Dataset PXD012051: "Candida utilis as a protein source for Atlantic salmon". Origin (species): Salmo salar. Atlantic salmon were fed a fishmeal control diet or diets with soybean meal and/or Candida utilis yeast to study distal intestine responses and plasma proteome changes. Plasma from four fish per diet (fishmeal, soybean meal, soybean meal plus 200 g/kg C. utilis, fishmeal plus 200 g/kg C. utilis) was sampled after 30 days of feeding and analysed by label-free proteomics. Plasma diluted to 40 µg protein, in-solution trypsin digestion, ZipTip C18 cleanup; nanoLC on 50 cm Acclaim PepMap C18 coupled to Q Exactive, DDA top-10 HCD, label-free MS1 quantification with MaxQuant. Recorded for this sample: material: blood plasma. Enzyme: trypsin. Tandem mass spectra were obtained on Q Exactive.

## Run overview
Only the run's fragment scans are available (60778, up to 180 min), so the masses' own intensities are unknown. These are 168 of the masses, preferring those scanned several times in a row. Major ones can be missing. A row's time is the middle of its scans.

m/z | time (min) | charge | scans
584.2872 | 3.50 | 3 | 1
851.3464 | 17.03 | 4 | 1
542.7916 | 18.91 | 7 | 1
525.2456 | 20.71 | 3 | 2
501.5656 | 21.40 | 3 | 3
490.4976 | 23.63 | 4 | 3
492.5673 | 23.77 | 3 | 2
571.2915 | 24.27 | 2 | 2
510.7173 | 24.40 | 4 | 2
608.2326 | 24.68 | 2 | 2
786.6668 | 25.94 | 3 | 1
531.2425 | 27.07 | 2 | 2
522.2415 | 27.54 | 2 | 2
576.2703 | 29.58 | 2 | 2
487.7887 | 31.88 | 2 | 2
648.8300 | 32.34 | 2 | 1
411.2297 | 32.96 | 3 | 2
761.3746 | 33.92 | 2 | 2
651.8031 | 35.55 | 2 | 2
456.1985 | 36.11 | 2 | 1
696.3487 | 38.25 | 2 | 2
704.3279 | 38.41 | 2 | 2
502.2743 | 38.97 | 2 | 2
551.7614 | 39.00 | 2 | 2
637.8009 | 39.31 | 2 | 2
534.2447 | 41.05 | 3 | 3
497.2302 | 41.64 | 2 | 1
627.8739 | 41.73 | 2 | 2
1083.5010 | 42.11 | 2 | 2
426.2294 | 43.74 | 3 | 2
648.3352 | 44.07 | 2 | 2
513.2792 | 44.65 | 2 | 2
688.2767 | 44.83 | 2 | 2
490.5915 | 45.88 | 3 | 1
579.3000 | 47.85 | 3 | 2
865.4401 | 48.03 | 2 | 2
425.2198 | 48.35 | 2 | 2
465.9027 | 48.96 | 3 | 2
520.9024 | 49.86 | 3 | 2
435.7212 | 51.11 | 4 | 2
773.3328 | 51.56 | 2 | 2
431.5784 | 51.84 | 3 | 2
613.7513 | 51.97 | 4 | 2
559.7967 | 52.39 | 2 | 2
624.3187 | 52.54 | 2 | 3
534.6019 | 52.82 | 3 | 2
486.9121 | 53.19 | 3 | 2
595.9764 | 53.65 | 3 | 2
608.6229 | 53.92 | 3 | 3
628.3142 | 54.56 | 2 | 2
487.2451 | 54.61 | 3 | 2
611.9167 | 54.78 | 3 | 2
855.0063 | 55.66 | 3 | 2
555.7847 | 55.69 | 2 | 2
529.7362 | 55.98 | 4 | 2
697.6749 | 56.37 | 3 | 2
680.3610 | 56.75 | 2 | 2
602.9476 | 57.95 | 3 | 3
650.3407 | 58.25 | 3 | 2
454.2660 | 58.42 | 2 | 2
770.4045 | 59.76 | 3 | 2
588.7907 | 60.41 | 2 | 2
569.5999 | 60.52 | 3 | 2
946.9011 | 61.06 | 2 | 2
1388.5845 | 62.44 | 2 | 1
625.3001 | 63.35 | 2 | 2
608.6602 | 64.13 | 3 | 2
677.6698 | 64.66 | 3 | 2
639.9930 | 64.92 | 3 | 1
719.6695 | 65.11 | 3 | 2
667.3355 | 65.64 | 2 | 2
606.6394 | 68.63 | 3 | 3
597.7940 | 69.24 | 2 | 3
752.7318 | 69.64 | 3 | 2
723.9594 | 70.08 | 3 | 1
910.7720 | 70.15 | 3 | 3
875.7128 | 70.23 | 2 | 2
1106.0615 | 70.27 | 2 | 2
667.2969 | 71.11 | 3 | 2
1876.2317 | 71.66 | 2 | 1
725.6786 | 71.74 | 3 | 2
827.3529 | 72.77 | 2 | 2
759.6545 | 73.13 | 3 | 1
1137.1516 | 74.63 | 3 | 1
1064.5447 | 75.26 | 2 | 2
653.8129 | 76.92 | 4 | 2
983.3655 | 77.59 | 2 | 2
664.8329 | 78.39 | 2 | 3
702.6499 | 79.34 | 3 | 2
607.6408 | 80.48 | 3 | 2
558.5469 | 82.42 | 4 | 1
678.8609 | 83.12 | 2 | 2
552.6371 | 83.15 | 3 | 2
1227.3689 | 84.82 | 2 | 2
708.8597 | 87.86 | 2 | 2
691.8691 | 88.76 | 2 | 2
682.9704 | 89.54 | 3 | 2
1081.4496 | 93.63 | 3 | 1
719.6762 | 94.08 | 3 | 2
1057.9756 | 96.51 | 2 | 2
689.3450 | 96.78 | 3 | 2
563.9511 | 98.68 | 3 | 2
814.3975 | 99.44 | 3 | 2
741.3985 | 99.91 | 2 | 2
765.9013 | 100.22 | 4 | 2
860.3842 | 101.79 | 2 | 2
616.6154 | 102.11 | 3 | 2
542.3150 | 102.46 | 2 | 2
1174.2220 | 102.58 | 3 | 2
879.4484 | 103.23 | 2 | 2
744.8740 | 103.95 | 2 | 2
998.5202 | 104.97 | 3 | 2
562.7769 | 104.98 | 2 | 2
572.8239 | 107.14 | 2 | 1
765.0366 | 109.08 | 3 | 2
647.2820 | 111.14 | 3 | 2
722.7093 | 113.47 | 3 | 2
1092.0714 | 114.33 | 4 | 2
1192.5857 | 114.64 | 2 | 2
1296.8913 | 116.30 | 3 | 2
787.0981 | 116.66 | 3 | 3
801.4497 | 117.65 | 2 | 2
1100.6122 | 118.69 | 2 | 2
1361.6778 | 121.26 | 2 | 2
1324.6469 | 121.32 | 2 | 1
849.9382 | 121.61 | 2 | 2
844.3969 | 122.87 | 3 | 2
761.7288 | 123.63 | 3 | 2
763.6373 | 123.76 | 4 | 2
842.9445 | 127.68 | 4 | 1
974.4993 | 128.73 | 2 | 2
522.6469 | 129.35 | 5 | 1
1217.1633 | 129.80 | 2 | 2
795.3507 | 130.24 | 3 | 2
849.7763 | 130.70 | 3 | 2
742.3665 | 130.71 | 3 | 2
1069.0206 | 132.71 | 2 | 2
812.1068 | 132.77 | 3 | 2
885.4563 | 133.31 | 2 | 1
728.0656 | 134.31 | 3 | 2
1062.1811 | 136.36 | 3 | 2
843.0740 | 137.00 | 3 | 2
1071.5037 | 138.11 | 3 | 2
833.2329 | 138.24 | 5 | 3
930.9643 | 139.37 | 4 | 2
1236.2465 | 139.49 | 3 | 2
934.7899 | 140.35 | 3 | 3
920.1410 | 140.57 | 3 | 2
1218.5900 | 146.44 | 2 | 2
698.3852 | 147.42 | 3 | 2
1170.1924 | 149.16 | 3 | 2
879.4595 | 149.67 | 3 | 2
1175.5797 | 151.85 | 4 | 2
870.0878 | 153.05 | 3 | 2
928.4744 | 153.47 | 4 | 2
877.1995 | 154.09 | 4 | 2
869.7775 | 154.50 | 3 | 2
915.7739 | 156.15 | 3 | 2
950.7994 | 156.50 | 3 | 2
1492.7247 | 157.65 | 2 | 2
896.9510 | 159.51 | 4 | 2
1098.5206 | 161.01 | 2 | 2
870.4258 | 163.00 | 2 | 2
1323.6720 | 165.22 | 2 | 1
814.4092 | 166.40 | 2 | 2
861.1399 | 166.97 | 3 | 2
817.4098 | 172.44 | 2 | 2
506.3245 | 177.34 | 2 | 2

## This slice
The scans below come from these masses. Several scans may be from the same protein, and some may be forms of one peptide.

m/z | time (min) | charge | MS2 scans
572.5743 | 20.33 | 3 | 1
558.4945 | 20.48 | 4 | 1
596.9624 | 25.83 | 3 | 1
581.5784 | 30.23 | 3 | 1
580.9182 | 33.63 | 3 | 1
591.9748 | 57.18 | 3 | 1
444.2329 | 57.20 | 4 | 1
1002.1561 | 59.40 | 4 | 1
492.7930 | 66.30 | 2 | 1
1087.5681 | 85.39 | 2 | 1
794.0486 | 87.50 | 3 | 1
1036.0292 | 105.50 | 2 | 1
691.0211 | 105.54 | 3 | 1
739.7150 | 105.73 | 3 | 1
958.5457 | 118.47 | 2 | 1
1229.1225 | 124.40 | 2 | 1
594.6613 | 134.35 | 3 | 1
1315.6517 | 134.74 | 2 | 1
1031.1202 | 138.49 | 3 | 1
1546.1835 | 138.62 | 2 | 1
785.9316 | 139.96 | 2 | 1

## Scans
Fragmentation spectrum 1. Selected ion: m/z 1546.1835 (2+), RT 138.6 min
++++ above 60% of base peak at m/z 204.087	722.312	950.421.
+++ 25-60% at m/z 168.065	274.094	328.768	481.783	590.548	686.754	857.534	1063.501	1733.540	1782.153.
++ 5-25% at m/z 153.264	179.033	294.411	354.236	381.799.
Interpretation: ITSGYMMMTGMYYNAELAIVETEC[Carbamidomethyl]NAK, probability 0.60
Source protein: Alpha-2-HS-glycoprotein 1 (ahsg1, A0A1S3KKE9), if the peptide is right
Assignments:
- 722.31: y6
- 950.42: y8
- 1063.50: y9

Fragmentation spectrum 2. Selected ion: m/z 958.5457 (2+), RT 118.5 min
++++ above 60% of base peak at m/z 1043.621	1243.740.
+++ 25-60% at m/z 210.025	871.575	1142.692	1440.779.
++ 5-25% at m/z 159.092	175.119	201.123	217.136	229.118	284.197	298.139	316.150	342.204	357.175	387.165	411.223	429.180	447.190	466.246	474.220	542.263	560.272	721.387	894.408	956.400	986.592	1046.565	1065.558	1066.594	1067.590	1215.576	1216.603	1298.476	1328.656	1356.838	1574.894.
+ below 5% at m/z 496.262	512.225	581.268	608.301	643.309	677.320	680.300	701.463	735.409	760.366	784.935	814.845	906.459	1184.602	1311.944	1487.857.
Interpretation: IDLSMLTVGDGLTLAIKR, probability 0.99
Source protein: Catechol O-methyltransferase domain-containing protein 1-like (LOC106577229, A0A1S3N5N5)
Assignments:
- 175.12: y1
- 201.12: a2
- 229.12: b2
- 298.14: internal DLS-H2O
- 316.15: internal DLS
- 342.20: b3
- 411.22: b4-H2O
- 447.19: internal DLSM
- 542.26: b5-H2O
- 560.27: b5
- 701.46: y6
- 871.58: y8
- 986.59: y9
- 1043.62: y10
- 1142.69: y11
- 1243.74: y12
- 1356.84: y13
- 1487.86: y14
- 1574.89: y15

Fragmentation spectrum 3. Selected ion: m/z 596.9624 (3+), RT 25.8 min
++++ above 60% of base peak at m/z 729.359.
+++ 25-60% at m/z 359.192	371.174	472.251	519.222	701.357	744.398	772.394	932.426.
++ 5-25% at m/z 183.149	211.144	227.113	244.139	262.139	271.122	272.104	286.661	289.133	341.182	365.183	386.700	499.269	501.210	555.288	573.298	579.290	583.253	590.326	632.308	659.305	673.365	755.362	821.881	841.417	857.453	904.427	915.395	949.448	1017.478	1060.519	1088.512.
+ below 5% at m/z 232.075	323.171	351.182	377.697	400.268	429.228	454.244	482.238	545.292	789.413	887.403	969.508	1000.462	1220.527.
Interpretation: SRIDTQAC[Carbamidomethyl]KPLC[Carbamidomethyl]PDK, probability 0.99
Source protein: Alpha-2-HS-glycoprotein 1 (ahsg1, A0A1S3KKE9)
Assignments:
- 183.15: internal PL-CO
- 211.14: internal PL
- 227.11: b2-NH3
- 232.08: internal AC[Carbamidomethyl]
- 244.14: b2
- 262.14: y2
- 289.13: internal C[Carbamidomethyl]K
- 341.18: y3-H2O
- 351.18: b6++
- 359.19: y3
- 365.18: y6++
- 371.17: internal PLC[Carbamidomethyl]
- 377.70: b7-H2O++
- 386.70: b7++
- 429.23: y7++
- 454.24: b4-H2O
- 472.25: b4
- 499.27: internal C[Carbamidomethyl]KPL
- 501.21: y4-H2O
- 519.22: y4
- 555.29: b5-H2O
- 573.30: b5
- 579.29: b10++
- 583.25: internal PLC[Carbamidomethyl]PD
- 632.31: y5
- 673.37: a6
- 701.36: b6
- 729.36: y6
- 744.40: a7
- 755.36: b7-NH3
- 772.39: b7
- 821.88: b14++
- 857.45: y7
- 904.43: a8
- 915.40: b8-NH3
- 932.43: b8
- 1000.46: y8-NH3
- 1017.48: y8
- 1060.52: b9
- 1088.51: y9

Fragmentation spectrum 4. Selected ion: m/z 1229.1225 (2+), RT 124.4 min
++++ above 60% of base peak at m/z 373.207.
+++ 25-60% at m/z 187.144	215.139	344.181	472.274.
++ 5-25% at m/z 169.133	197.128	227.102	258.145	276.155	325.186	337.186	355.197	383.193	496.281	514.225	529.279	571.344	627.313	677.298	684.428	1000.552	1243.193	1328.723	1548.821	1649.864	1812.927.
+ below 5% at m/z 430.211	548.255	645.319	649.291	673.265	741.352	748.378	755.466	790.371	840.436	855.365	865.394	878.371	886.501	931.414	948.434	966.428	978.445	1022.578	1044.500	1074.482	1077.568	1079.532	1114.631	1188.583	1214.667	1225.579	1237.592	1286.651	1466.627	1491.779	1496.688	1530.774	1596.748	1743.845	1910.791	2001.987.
Interpretation: TIEIGMYTGYNTLNMALVVPEK, probability 0.99
Source protein: Catechol O-methyltransferase domain-containing protein 1-like (LOC106577229, A0A1S3N5N5)
Assignments:
- 187.14: a2
- 197.13: b2-H2O
- 215.14: b2
- 227.10: internal PE
- 258.15: y2-H2O
- 276.16: y2
- 344.18: b3
- 355.20: y3-H2O
- 373.21: y3
- 430.21: internal LNMA
- 472.27: y4
- 496.28: b5-H2O
- 571.34: y5
- 627.31: b6-H2O
- 645.32: b6
- 684.43: y6
- 755.47: y7
- 790.37: b7-H2O
- 886.50: y8
- 948.43: b9-H2O
- 1000.55: y9
- 1214.67: y11
- 1225.58: b11-H2O
- 1328.72: y12
- 1491.78: y13
- 1530.77: y14-H2O
- 1548.82: y14
- 1649.86: y15
- 1812.93: y16

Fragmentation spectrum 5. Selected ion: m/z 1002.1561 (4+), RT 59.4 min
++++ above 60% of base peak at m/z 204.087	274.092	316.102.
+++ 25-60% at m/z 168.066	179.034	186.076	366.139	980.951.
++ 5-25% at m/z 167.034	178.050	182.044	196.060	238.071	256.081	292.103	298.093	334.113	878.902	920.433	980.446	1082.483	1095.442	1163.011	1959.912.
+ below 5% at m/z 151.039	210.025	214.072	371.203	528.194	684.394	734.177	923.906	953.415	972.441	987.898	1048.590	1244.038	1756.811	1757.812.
Interpretation: no reliable match

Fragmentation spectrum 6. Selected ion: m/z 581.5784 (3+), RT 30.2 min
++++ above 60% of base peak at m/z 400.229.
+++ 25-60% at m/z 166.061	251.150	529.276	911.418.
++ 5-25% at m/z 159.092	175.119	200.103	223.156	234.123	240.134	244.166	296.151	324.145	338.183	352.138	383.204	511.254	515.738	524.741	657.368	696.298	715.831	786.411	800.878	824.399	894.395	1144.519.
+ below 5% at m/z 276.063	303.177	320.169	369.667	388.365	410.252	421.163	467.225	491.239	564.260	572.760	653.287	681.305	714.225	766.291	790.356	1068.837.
Interpretation: [Formyl]-HWSC[Carbamidomethyl]DENEKEPGAR, probability 0.90
Source protein: Alpha-2-HS-glycoprotein 1 (ahsg1, A0A1S3KKE9)
Assignments:
- 159.09: imm W
- 166.06: b1
- 175.12: y1
- 276.06: internal C[Carbamidomethyl]D
- 303.18: y3
- 324.15: a2
- 352.14: b2
- 383.20: y4-NH3
- 400.23: y4
- 421.16: b3-H2O
- 511.25: y5-H2O
- 529.28: y5
- 564.26: y10-NH3++
- 572.76: y10++
- 657.37: y6
- 696.30: y12++
- 714.23: b5
- 786.41: y7
- 1144.52: y10

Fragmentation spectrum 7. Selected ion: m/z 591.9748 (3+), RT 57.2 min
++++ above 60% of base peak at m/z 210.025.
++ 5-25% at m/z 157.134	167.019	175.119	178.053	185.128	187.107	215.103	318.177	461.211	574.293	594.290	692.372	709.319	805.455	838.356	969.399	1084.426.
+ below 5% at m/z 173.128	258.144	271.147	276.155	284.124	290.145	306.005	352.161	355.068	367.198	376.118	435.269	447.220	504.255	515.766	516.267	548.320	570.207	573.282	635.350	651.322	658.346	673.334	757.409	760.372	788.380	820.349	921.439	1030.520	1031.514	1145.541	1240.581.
Interpretation: LAMLSIN[Deamidated]NKHFHGYK, probability 0.85
Source protein: Alpha-2-HS-glycoprotein 1 (ahsg1, A0A1S3KKE9)
Assignments:
- 157.13: a2
- 185.13: b2
- 367.20: y3
- 504.26: y4
- 515.77: y8++
- 573.28: y9++
- 651.32: y5
- 673.33: y11++
- 788.38: y6
- 1030.52: y8
- 1145.54: y9

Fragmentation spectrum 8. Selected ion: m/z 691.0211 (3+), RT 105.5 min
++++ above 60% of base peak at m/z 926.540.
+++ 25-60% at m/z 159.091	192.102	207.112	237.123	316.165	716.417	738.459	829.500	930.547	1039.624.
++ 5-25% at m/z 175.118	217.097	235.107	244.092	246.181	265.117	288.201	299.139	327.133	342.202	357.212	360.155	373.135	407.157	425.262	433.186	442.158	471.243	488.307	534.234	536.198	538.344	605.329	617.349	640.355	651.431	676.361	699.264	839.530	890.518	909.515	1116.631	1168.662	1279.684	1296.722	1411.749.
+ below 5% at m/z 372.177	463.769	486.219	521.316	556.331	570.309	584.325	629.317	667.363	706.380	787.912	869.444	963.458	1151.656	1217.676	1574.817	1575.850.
Interpretation: FSVYYDQEISTSILHLR, probability 0.99
Source protein: Thyroxine-binding globulin (LOC106585699, A0A1S3PJY5)
Assignments:
- 175.12: y1
- 207.11: a2
- 217.10: b2-H2O
- 235.11: b2
- 244.09: internal DQ
- 288.20: y2
- 299.14: internal YY-CO
- 316.17: b3-H2O
- 327.13: internal YY
- 373.14: internal DQE
- 407.16: internal YDQ
- 425.26: y3
- 442.16: internal YYD
- 463.77: y8++
- 486.22: internal DQEI
- 521.32: y4-NH3
- 536.20: internal YDQE
- 538.34: y4
- 640.36: y11-NH3++
- 651.43: y5
- 706.38: y12++
- 738.46: y6
- 787.91: y13++
- 869.44: y14++
- 909.52: y8-NH3
- 926.54: y8
- 1039.62: y9
- 1168.66: y10
- 1279.68: y11-NH3
- 1296.72: y11
- 1411.75: y12
- 1574.82: y13

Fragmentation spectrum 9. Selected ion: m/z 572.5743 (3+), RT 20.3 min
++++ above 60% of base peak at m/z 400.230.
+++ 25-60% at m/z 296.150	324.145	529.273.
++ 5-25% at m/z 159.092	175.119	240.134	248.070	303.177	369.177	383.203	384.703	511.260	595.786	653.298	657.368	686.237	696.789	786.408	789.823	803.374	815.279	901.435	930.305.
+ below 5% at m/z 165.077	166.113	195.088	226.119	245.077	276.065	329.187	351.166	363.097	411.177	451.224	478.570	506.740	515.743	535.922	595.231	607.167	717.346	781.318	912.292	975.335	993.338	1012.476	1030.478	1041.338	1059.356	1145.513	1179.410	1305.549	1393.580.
Against scan 6, the neutral mass is about 27.01 Da lighter. The peaks in common include scan 6's y1, y3, y4, y5, y6 and y7.
Interpretation: HWSC[Carbamidomethyl]DEN[Deamidated]EKEPGAR, probability 0.99
Source protein: Alpha-2-HS-glycoprotein 1 (ahsg1, A0A1S3KKE9)
Assignments:
- 159.09: imm W
- 175.12: y1
- 226.12: internal PGA
- 245.08: internal DE
- 248.07: internal SC[Carbamidomethyl]
- 276.07: internal C[Carbamidomethyl]D
- 296.15: a2
- 303.18: y3
- 324.15: b2
- 329.19: y6++
- 363.10: internal SC[Carbamidomethyl]D
- 383.20: y4-NH3
- 384.70: y7-H2O++
- 400.23: y4
- 411.18: b3
- 451.22: y8++
- 506.74: y9-H2O++
- 511.26: y5-H2O
- 515.74: y9++
- 529.27: y5
- 657.37: y6
- 686.24: b5
- 696.79: y12++
- 781.32: y13-NH3++
- 786.41: y7
- 789.82: y13++
- 815.28: b6
- 901.44: y8
- 912.29: b7-H2O
- 930.31: b7
- 1012.48: y9-H2O
- 1030.48: y9
- 1041.34: b8-H2O
- 1059.36: b8
- 1145.51: y10

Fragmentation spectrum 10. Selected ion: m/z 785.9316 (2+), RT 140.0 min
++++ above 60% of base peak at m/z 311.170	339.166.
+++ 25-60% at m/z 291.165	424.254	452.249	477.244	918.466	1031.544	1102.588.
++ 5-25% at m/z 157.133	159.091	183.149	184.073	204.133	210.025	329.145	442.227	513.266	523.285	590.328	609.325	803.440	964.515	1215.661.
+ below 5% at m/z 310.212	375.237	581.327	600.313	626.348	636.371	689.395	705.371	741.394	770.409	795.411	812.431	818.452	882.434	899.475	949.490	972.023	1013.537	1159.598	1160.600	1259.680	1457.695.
Interpretation: QGGIIAIDNVLWSGK, probability 0.99
Source protein: Catechol O-methyltransferase domain-containing protein 1-like (LOC106577229, A0A1S3N5N5)
Assignments:
- 159.09: imm W
- 204.13: y2
- 291.17: y3
- 329.15: internal DNV
- 339.17: b4-NH3
- 442.23: internal IDNV
- 452.25: b5-NH3
- 477.24: y4
- 523.29: b6-NH3
- 590.33: y5
- 636.37: b7-NH3
- 689.40: y6
- 803.44: y7
- 918.47: y8
- 964.52: b10-NH3
- 1013.54: y9-H2O
- 1031.54: y9
- 1102.59: y10
- 1215.66: y11

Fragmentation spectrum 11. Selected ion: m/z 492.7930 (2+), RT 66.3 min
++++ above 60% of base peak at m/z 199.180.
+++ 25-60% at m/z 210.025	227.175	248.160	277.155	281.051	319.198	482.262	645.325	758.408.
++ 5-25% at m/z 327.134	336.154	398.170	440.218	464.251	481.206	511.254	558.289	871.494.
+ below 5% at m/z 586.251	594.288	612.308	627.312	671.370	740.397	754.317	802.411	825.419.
Interpretation: no reliable match

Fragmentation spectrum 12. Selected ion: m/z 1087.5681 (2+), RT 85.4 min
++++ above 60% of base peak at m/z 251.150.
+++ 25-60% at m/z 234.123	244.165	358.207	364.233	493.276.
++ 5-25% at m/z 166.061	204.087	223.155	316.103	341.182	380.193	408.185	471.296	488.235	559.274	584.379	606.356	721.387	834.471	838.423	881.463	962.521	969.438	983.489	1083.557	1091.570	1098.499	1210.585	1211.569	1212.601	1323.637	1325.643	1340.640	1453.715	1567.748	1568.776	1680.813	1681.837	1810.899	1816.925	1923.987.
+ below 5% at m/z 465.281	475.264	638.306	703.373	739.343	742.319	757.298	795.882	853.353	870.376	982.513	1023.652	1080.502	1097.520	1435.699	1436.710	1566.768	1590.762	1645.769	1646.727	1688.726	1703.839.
Interpretation: LHLELDLQETTC[Carbamidomethyl]HIINPK, probability 0.99
Source protein: Alpha-2-HS-glycoprotein 1 (ahsg1, A0A1S3KKE9)
Assignments:
- 223.16: a2
- 244.17: y2
- 251.15: b2
- 341.18: y3-NH3
- 358.21: y3
- 364.23: b3
- 380.19: internal HLE
- 465.28: a4
- 471.30: y4
- 475.26: b4-H2O
- 493.28: b4
- 584.38: y5
- 606.36: b5
- 703.37: b6-H2O
- 721.39: b6
- 795.88: b13++
- 834.47: b7
- 881.46: y7
- 962.52: b8
- 982.51: y8
- 1083.56: y9
- 1091.57: b9
- 1212.60: y10
- 1323.64: y11-NH3
- 1435.70: b12-H2O
- 1436.71: y12-NH3
- 1568.78: y13
- 1590.76: b13
- 1703.84: b14
- 1810.90: y15
- 1816.93: b15
- 1923.99: y16

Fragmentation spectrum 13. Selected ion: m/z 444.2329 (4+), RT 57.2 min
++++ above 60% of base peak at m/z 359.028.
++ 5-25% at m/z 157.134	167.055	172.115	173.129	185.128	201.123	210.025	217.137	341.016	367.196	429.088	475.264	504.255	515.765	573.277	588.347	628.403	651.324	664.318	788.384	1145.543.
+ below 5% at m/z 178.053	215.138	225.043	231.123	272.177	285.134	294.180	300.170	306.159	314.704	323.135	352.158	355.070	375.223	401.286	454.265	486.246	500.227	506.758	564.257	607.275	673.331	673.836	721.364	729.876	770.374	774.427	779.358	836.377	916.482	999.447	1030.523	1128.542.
Same neutral mass as scan 7, at another charge and at about the same time. The peaks in common include that scan's y4, y5, y6, y8, y8++, y9, y9++ and y11++.
Interpretation: LAMLSIN[Deamidated]NKHFHGYK, probability 0.98
Source protein: Alpha-2-HS-glycoprotein 1 (ahsg1, A0A1S3KKE9)
Assignments:
- 157.13: a2
- 185.13: b2
- 306.16: y7+++
- 367.20: y3
- 486.25: y4-H2O
- 504.26: y4
- 515.77: y8++
- 573.28: y9++
- 651.32: y5
- 673.33: y11++
- 673.84: y11++ 13C
- 721.36: y12-NH3++
- 729.88: y12++
- 788.38: y6
- 916.48: y7
- 1030.52: y8
- 1145.54: y9

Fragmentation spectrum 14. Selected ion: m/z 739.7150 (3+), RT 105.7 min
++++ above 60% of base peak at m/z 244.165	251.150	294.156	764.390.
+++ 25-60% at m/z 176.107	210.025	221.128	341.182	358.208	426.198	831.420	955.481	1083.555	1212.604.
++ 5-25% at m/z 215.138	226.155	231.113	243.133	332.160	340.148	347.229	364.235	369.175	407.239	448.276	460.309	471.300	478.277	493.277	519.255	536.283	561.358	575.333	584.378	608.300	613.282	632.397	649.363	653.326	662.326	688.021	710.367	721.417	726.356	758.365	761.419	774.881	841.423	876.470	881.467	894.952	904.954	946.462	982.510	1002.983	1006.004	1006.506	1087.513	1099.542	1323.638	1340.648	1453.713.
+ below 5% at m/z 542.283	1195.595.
Relative to scan 12, the neutral mass is about 43.00 Da heavier. Shared peaks include scan 12's y2, y3, y5, y7, y8, y9 and y10. Moved by the same mass: scan 12's b2 to 294.16, b3 to 407.24, b4 to 536.28, b5 to 649.36, b6 to 764.39.
Interpretation: [Carbamyl]-LHLELDLQETTC[Carbamidomethyl]HIINPK, probability 0.85
Source protein: Alpha-2-HS-glycoprotein 1 (ahsg1, A0A1S3KKE9)
Assignments:
- 215.14: internal LE-CO
- 226.16: y2-H2O
- 243.13: internal LE
- 244.17: y2
- 251.15: internal HL
- 294.16: b2
- 341.18: y3-NH3
- 358.21: y3
- 364.24: internal HII
- 407.24: b3
- 478.28: internal HIIN
- 493.28: internal HLEL
- 536.28: b4
- 542.28: y9++
- 584.38: y5
- 649.36: b5
- 662.33: y11-NH3++
- 764.39: b6
- 841.42: y14++
- 881.47: y7
- 982.51: y8
- 1083.56: y9
- 1212.60: y10
- 1323.64: y11-NH3
- 1340.65: y11

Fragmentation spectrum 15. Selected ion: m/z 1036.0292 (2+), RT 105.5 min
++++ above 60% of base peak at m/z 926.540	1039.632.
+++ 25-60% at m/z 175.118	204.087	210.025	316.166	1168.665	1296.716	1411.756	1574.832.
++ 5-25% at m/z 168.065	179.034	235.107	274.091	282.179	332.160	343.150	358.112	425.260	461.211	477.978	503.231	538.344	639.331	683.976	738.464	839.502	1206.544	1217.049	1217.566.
Same neutral mass as scan 8, in a different charge state and at about the same time. Recurring here: scan 8's y4, y6, y8, y9, y10, y11, y12 and y13.
Interpretation: FSVYYDQEISTSILHLR, probability 0.99
Source protein: Thyroxine-binding globulin (LOC106585699, A0A1S3PJY5)
Assignments:
- 175.12: y1
- 235.11: b2
- 316.17: b3-H2O
- 425.26: y3
- 538.34: y4
- 738.46: y6
- 839.50: y7
- 926.54: y8
- 1039.63: y9
- 1168.67: y10
- 1296.72: y11
- 1411.76: y12
- 1574.83: y13

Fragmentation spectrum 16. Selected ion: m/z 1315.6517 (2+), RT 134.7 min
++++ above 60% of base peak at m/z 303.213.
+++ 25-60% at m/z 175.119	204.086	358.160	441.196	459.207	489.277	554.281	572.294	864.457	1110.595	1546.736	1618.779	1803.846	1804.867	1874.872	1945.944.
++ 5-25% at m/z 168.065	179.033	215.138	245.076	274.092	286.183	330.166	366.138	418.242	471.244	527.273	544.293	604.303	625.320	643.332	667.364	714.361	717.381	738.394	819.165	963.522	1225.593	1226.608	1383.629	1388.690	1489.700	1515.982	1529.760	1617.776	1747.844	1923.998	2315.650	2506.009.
Interpretation: TLDELIAAGEAGTYDFVFIDADKR, probability 0.99
Source protein: Catechol O-methyltransferase domain-containing protein 1-like (LOC106577229, A0A1S3N5N5)
Assignments:
- 175.12: y1
- 215.14: b2
- 245.08: internal DE
- 286.18: y2-NH3
- 303.21: y2
- 330.17: b3
- 358.16: internal LDE
- 418.24: y3
- 441.20: b4-H2O
- 459.21: b4
- 471.24: internal LDEL
- 489.28: y4
- 544.29: a5
- 554.28: b5-H2O
- 572.29: b5
- 604.30: y5
- 667.36: b6-H2O
- 717.38: y6
- 738.39: b7-H2O
- 864.46: y7
- 963.52: y8
- 1110.60: y9
- 1388.69: y11
- 1546.74: y13
- 1617.78: y14
- 1618.78: y14 13C
- 1803.85: y16
- 1874.87: y17
- 1945.94: y18

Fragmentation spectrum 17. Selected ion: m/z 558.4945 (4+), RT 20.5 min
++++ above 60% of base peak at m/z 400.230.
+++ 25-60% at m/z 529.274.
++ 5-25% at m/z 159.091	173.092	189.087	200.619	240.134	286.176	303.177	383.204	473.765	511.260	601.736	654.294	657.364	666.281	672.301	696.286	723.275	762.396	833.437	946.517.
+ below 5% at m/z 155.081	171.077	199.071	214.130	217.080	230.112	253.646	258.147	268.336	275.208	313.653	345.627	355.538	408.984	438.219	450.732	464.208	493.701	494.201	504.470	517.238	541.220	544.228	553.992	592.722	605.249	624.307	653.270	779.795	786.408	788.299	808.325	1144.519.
Relative to scan 6, the neutral mass is about 488.24 Da heavier. Shared peaks include scan 6's y3, y4, y5, y6, y7, y10 and y12++. Shifted by that mass: scan 6's b1 to 654.29 (b6 here).
Interpretation: DTSGRHWSC[Carbamidomethyl]DENEKEPGAR, probability 0.99
Source protein: Alpha-2-HS-glycoprotein 1 (ahsg1, A0A1S3KKE9)
Assignments:
- 155.08: internal PG
- 159.09: imm W
- 189.09: a2
- 199.07: b2-H2O
- 200.62: y4++
- 214.13: internal GR
- 217.08: b2
- 240.13: internal EK-H2O
- 258.15: internal EK
- 303.18: y3
- 383.20: y4-NH3
- 400.23: y4
- 438.22: internal SGRH
- 450.73: y8++
- 464.21: b8++
- 504.47: y17++++
- 511.26: y5-H2O
- 517.24: b5
- 529.27: y5
- 544.23: b9++
- 553.99: precursor-H2O++++
- 592.72: b10-H2O++
- 601.74: b10++
- 654.29: b6
- 657.36: y6
- 672.30: y17+++
- 696.29: y12++
- 723.28: b12++
- 786.41: y7
- 1144.52: y10

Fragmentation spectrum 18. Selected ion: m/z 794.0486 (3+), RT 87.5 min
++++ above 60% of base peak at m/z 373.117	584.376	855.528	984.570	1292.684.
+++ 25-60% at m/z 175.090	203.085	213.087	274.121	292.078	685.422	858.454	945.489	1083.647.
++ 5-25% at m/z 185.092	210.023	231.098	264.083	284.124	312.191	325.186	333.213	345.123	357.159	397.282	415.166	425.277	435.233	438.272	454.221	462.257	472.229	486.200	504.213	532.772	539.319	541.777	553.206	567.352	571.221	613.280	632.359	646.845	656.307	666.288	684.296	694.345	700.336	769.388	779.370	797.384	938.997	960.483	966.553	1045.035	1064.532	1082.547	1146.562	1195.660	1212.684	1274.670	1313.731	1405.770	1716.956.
Interpretation: MC[Carbamidomethyl]PDC[Carbamidomethyl]PTLLPLHSPEGLESVK, probability 0.99
Source protein: Alpha-2-HS-glycoprotein 1 (ahsg1, A0A1S3KKE9)
Assignments:
- 264.08: a2
- 284.12: internal PEG
- 292.08: b2
- 312.19: internal PTL
- 333.21: y3
- 373.12: internal C[Carbamidomethyl]PD
- 425.28: internal PTLL
- 435.23: internal PLHS
- 462.26: y4
- 532.77: y10-H2O++
- 541.78: y10++
- 571.22: internal PDC[Carbamidomethyl]PT
- 613.28: internal PEGLES
- 632.36: y6
- 646.85: y12++
- 858.45: y8
- 939.00: y17++
- 945.49: y9
- 1045.04: y19++
- 1064.53: y10-H2O
- 1082.55: y10
- 1274.67: y12-H2O
- 1292.68: y12
- 1405.77: y13
- 1716.96: y16
Looks chimeric with: MAATEVEGITPLNLK [z=2] - b2 203.09, b3 274.12, b5 504.21, y5 584.38, y6 685.42, y8 855.53, y9 984.57, y10 1083.65, y11 1212.68, y12 1313.73

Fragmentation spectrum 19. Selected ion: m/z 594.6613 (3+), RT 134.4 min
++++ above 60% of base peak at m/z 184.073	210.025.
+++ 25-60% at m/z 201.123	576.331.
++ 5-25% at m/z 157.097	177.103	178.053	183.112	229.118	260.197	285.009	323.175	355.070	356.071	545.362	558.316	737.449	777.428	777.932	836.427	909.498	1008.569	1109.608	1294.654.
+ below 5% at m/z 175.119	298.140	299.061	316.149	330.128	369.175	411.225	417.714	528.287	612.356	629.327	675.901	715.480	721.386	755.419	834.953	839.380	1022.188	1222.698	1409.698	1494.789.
Against scan 2, the neutral mass is about 134.11 Da lighter. Recurring here: that scan's b2. Moved by the same mass: that scan's y10 to 909.50 (y9 here), y11 to 1008.57 (y10 here), y12 to 1109.61 (y11 here), y13 to 1222.70 (y12 here).
Interpretation: IDLSMLTVGDGLTLAIK with a sodium ion in place of a proton (+21.982 Da); the site is not settled, probability 0.85
Source protein: Catechol O-methyltransferase domain-containing protein 1-like (LOC106577229, A0A1S3N5N5)
Assignments:
- 201.12: a2
- 229.12: b2
- 260.20: y2
- 298.14: internal DLS-H2O
- 316.15: internal DLS
- 411.23: b4-H2O
- 545.36: y5
- 715.48: y7
- 777.43: y15++
- 777.93: y15++ 13C
- 834.95: y16++
- 909.50: y9
- 1008.57: y10
- 1109.61: y11
- 1222.70: y12

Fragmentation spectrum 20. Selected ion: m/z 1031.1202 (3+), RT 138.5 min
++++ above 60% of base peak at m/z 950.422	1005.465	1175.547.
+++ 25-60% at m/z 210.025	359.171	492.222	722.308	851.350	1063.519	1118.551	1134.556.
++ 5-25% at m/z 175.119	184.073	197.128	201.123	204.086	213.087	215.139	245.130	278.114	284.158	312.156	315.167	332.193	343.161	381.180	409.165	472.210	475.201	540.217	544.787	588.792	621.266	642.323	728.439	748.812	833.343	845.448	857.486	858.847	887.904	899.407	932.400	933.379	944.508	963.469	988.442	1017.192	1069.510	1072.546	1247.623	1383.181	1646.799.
Interpretation: ITSGYMMMTGMYYNAELAIVETEC[Carbamidomethyl]NAK, probability 0.90
Source protein: Alpha-2-HS-glycoprotein 1 (ahsg1, A0A1S3KKE9)
Assignments:
- 197.13: b2-H2O
- 201.12: y2-NH3
- 215.14: b2
- 278.11: internal YN
- 284.16: b3-H2O
- 315.17: y3-NH3
- 332.19: y3
- 475.20: y4-NH3
- 492.22: y4
- 621.27: y5
- 722.31: y6
- 833.34: y7-H2O
- 851.35: y7
- 932.40: y8-H2O
- 950.42: y8
- 1063.52: y9
- 1134.56: y10
- 1247.62: y11

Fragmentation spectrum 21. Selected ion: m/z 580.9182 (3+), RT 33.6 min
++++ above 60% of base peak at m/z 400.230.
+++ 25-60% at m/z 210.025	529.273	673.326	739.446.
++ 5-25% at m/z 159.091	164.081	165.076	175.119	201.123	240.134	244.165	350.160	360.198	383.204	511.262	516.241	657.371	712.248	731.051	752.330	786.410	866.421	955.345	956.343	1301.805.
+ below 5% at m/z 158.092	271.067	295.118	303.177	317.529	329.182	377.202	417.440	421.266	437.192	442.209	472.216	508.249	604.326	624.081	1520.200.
Relative to scan 6, the neutral mass is about 1.98 Da lighter. Shared peaks include that scan's y1, y3, y4, y5, y6 and y7. Moved by the same mass: scan 6's b1 to 164.08, b2 to 350.16, b5 to 712.25.
Interpretation: [Delta:H(2)C(2)]-HWSC[Carbamidomethyl]DENEKEPGAR, probability 0.90
Source protein: Alpha-2-HS-glycoprotein 1 (ahsg1, A0A1S3KKE9)
Assignments:
- 158.09: y1-NH3
- 159.09: imm W
- 164.08: b1
- 175.12: y1
- 303.18: y3
- 329.18: y6++
- 350.16: b2
- 383.20: y4-NH3
- 400.23: y4
- 437.19: b3
- 442.21: y8-NH3++
- 511.26: y5-H2O
- 529.27: y5
- 657.37: y6
- 712.25: b5
- 786.41: y7
- 955.35: b7
- 956.34: b7 13C

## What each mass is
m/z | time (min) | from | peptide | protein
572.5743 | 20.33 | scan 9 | HWSC[Carbamidomethyl]DEN[Deamidated]EKEPGAR | ahsg1
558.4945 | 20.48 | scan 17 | DTSGRHWSC[Carbamidomethyl]DENEKEPGAR | ahsg1
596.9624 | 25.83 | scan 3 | SRIDTQAC[Carbamidomethyl]KPLC[Carbamidomethyl]PDK | ahsg1
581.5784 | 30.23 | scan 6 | [Formyl]-HWSC[Carbamidomethyl]DENEKEPGAR | ahsg1
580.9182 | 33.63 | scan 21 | [Delta:H(2)C(2)]-HWSC[Carbamidomethyl]DENEKEPGAR | ahsg1
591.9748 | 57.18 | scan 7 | LAMLSIN[Deamidated]NKHFHGYK | ahsg1
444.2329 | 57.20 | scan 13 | LAMLSIN[Deamidated]NKHFHGYK | ahsg1
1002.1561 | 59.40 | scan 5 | no label | -
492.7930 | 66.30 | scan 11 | no label | -
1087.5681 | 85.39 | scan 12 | LHLELDLQETTC[Carbamidomethyl]HIINPK | ahsg1
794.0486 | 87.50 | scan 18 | MC[Carbamidomethyl]PDC[Carbamidomethyl]PTLLPLHSPEGLESVK | ahsg1
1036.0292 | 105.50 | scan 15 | FSVYYDQEISTSILHLR | Thyroxine-binding globulin (A0A1S3PJY5)
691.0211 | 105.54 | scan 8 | FSVYYDQEISTSILHLR | Thyroxine-binding globulin (A0A1S3PJY5)
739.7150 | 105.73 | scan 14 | [Carbamyl]-LHLELDLQETTC[Carbamidomethyl]HIINPK | ahsg1
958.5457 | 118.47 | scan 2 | IDLSMLTVGDGLTLAIKR | Catechol O-methyltransferase domain-containing protein 1-like (A0A1S3N5N5)
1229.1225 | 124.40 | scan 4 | TIEIGMYTGYNTLNMALVVPEK | Catechol O-methyltransferase domain-containing protein 1-like (A0A1S3N5N5)
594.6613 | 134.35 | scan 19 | IDLSMLTVGDGLTLAIK and a sodium ion in place of a proton (+21.982 Da), position not fixed by the fragments | Catechol O-methyltransferase domain-containing protein 1-like (A0A1S3N5N5)
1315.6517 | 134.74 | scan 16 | TLDELIAAGEAGTYDFVFIDADKR | Catechol O-methyltransferase domain-containing protein 1-like (A0A1S3N5N5)
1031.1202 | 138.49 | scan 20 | ITSGYMMMTGMYYNAELAIVETEC[Carbamidomethyl]NAK | ahsg1
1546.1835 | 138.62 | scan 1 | ITSGYMMMTGMYYNAELAIVETEC[Carbamidomethyl]NAK (uncertain) | ahsg1, if the peptide is right
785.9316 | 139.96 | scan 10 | QGGIIAIDNVLWSGK | Catechol O-methyltransferase domain-containing protein 1-like (A0A1S3N5N5)

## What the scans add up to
- Scans 2, 4, 10, 16 and 19: 5 peptides of Catechol O-methyltransferase domain-containing protein 1-like (LOC106577229, A0A1S3N5N5). These scans cover residues 91-112, 151-174, 189-203 and 230-247 of its 247 residues.
- Scans 3, 6, 7, 9, 12, 13, 14, 17, 18, 20 and 21: 7 peptides of Alpha-2-HS-glycoprotein 1 (ahsg1, A0A1S3KKE9). These scans cover residues 28-61, 81-98, 148-168 and 192-233 of its 397 residues. Scan 1 may belong here too.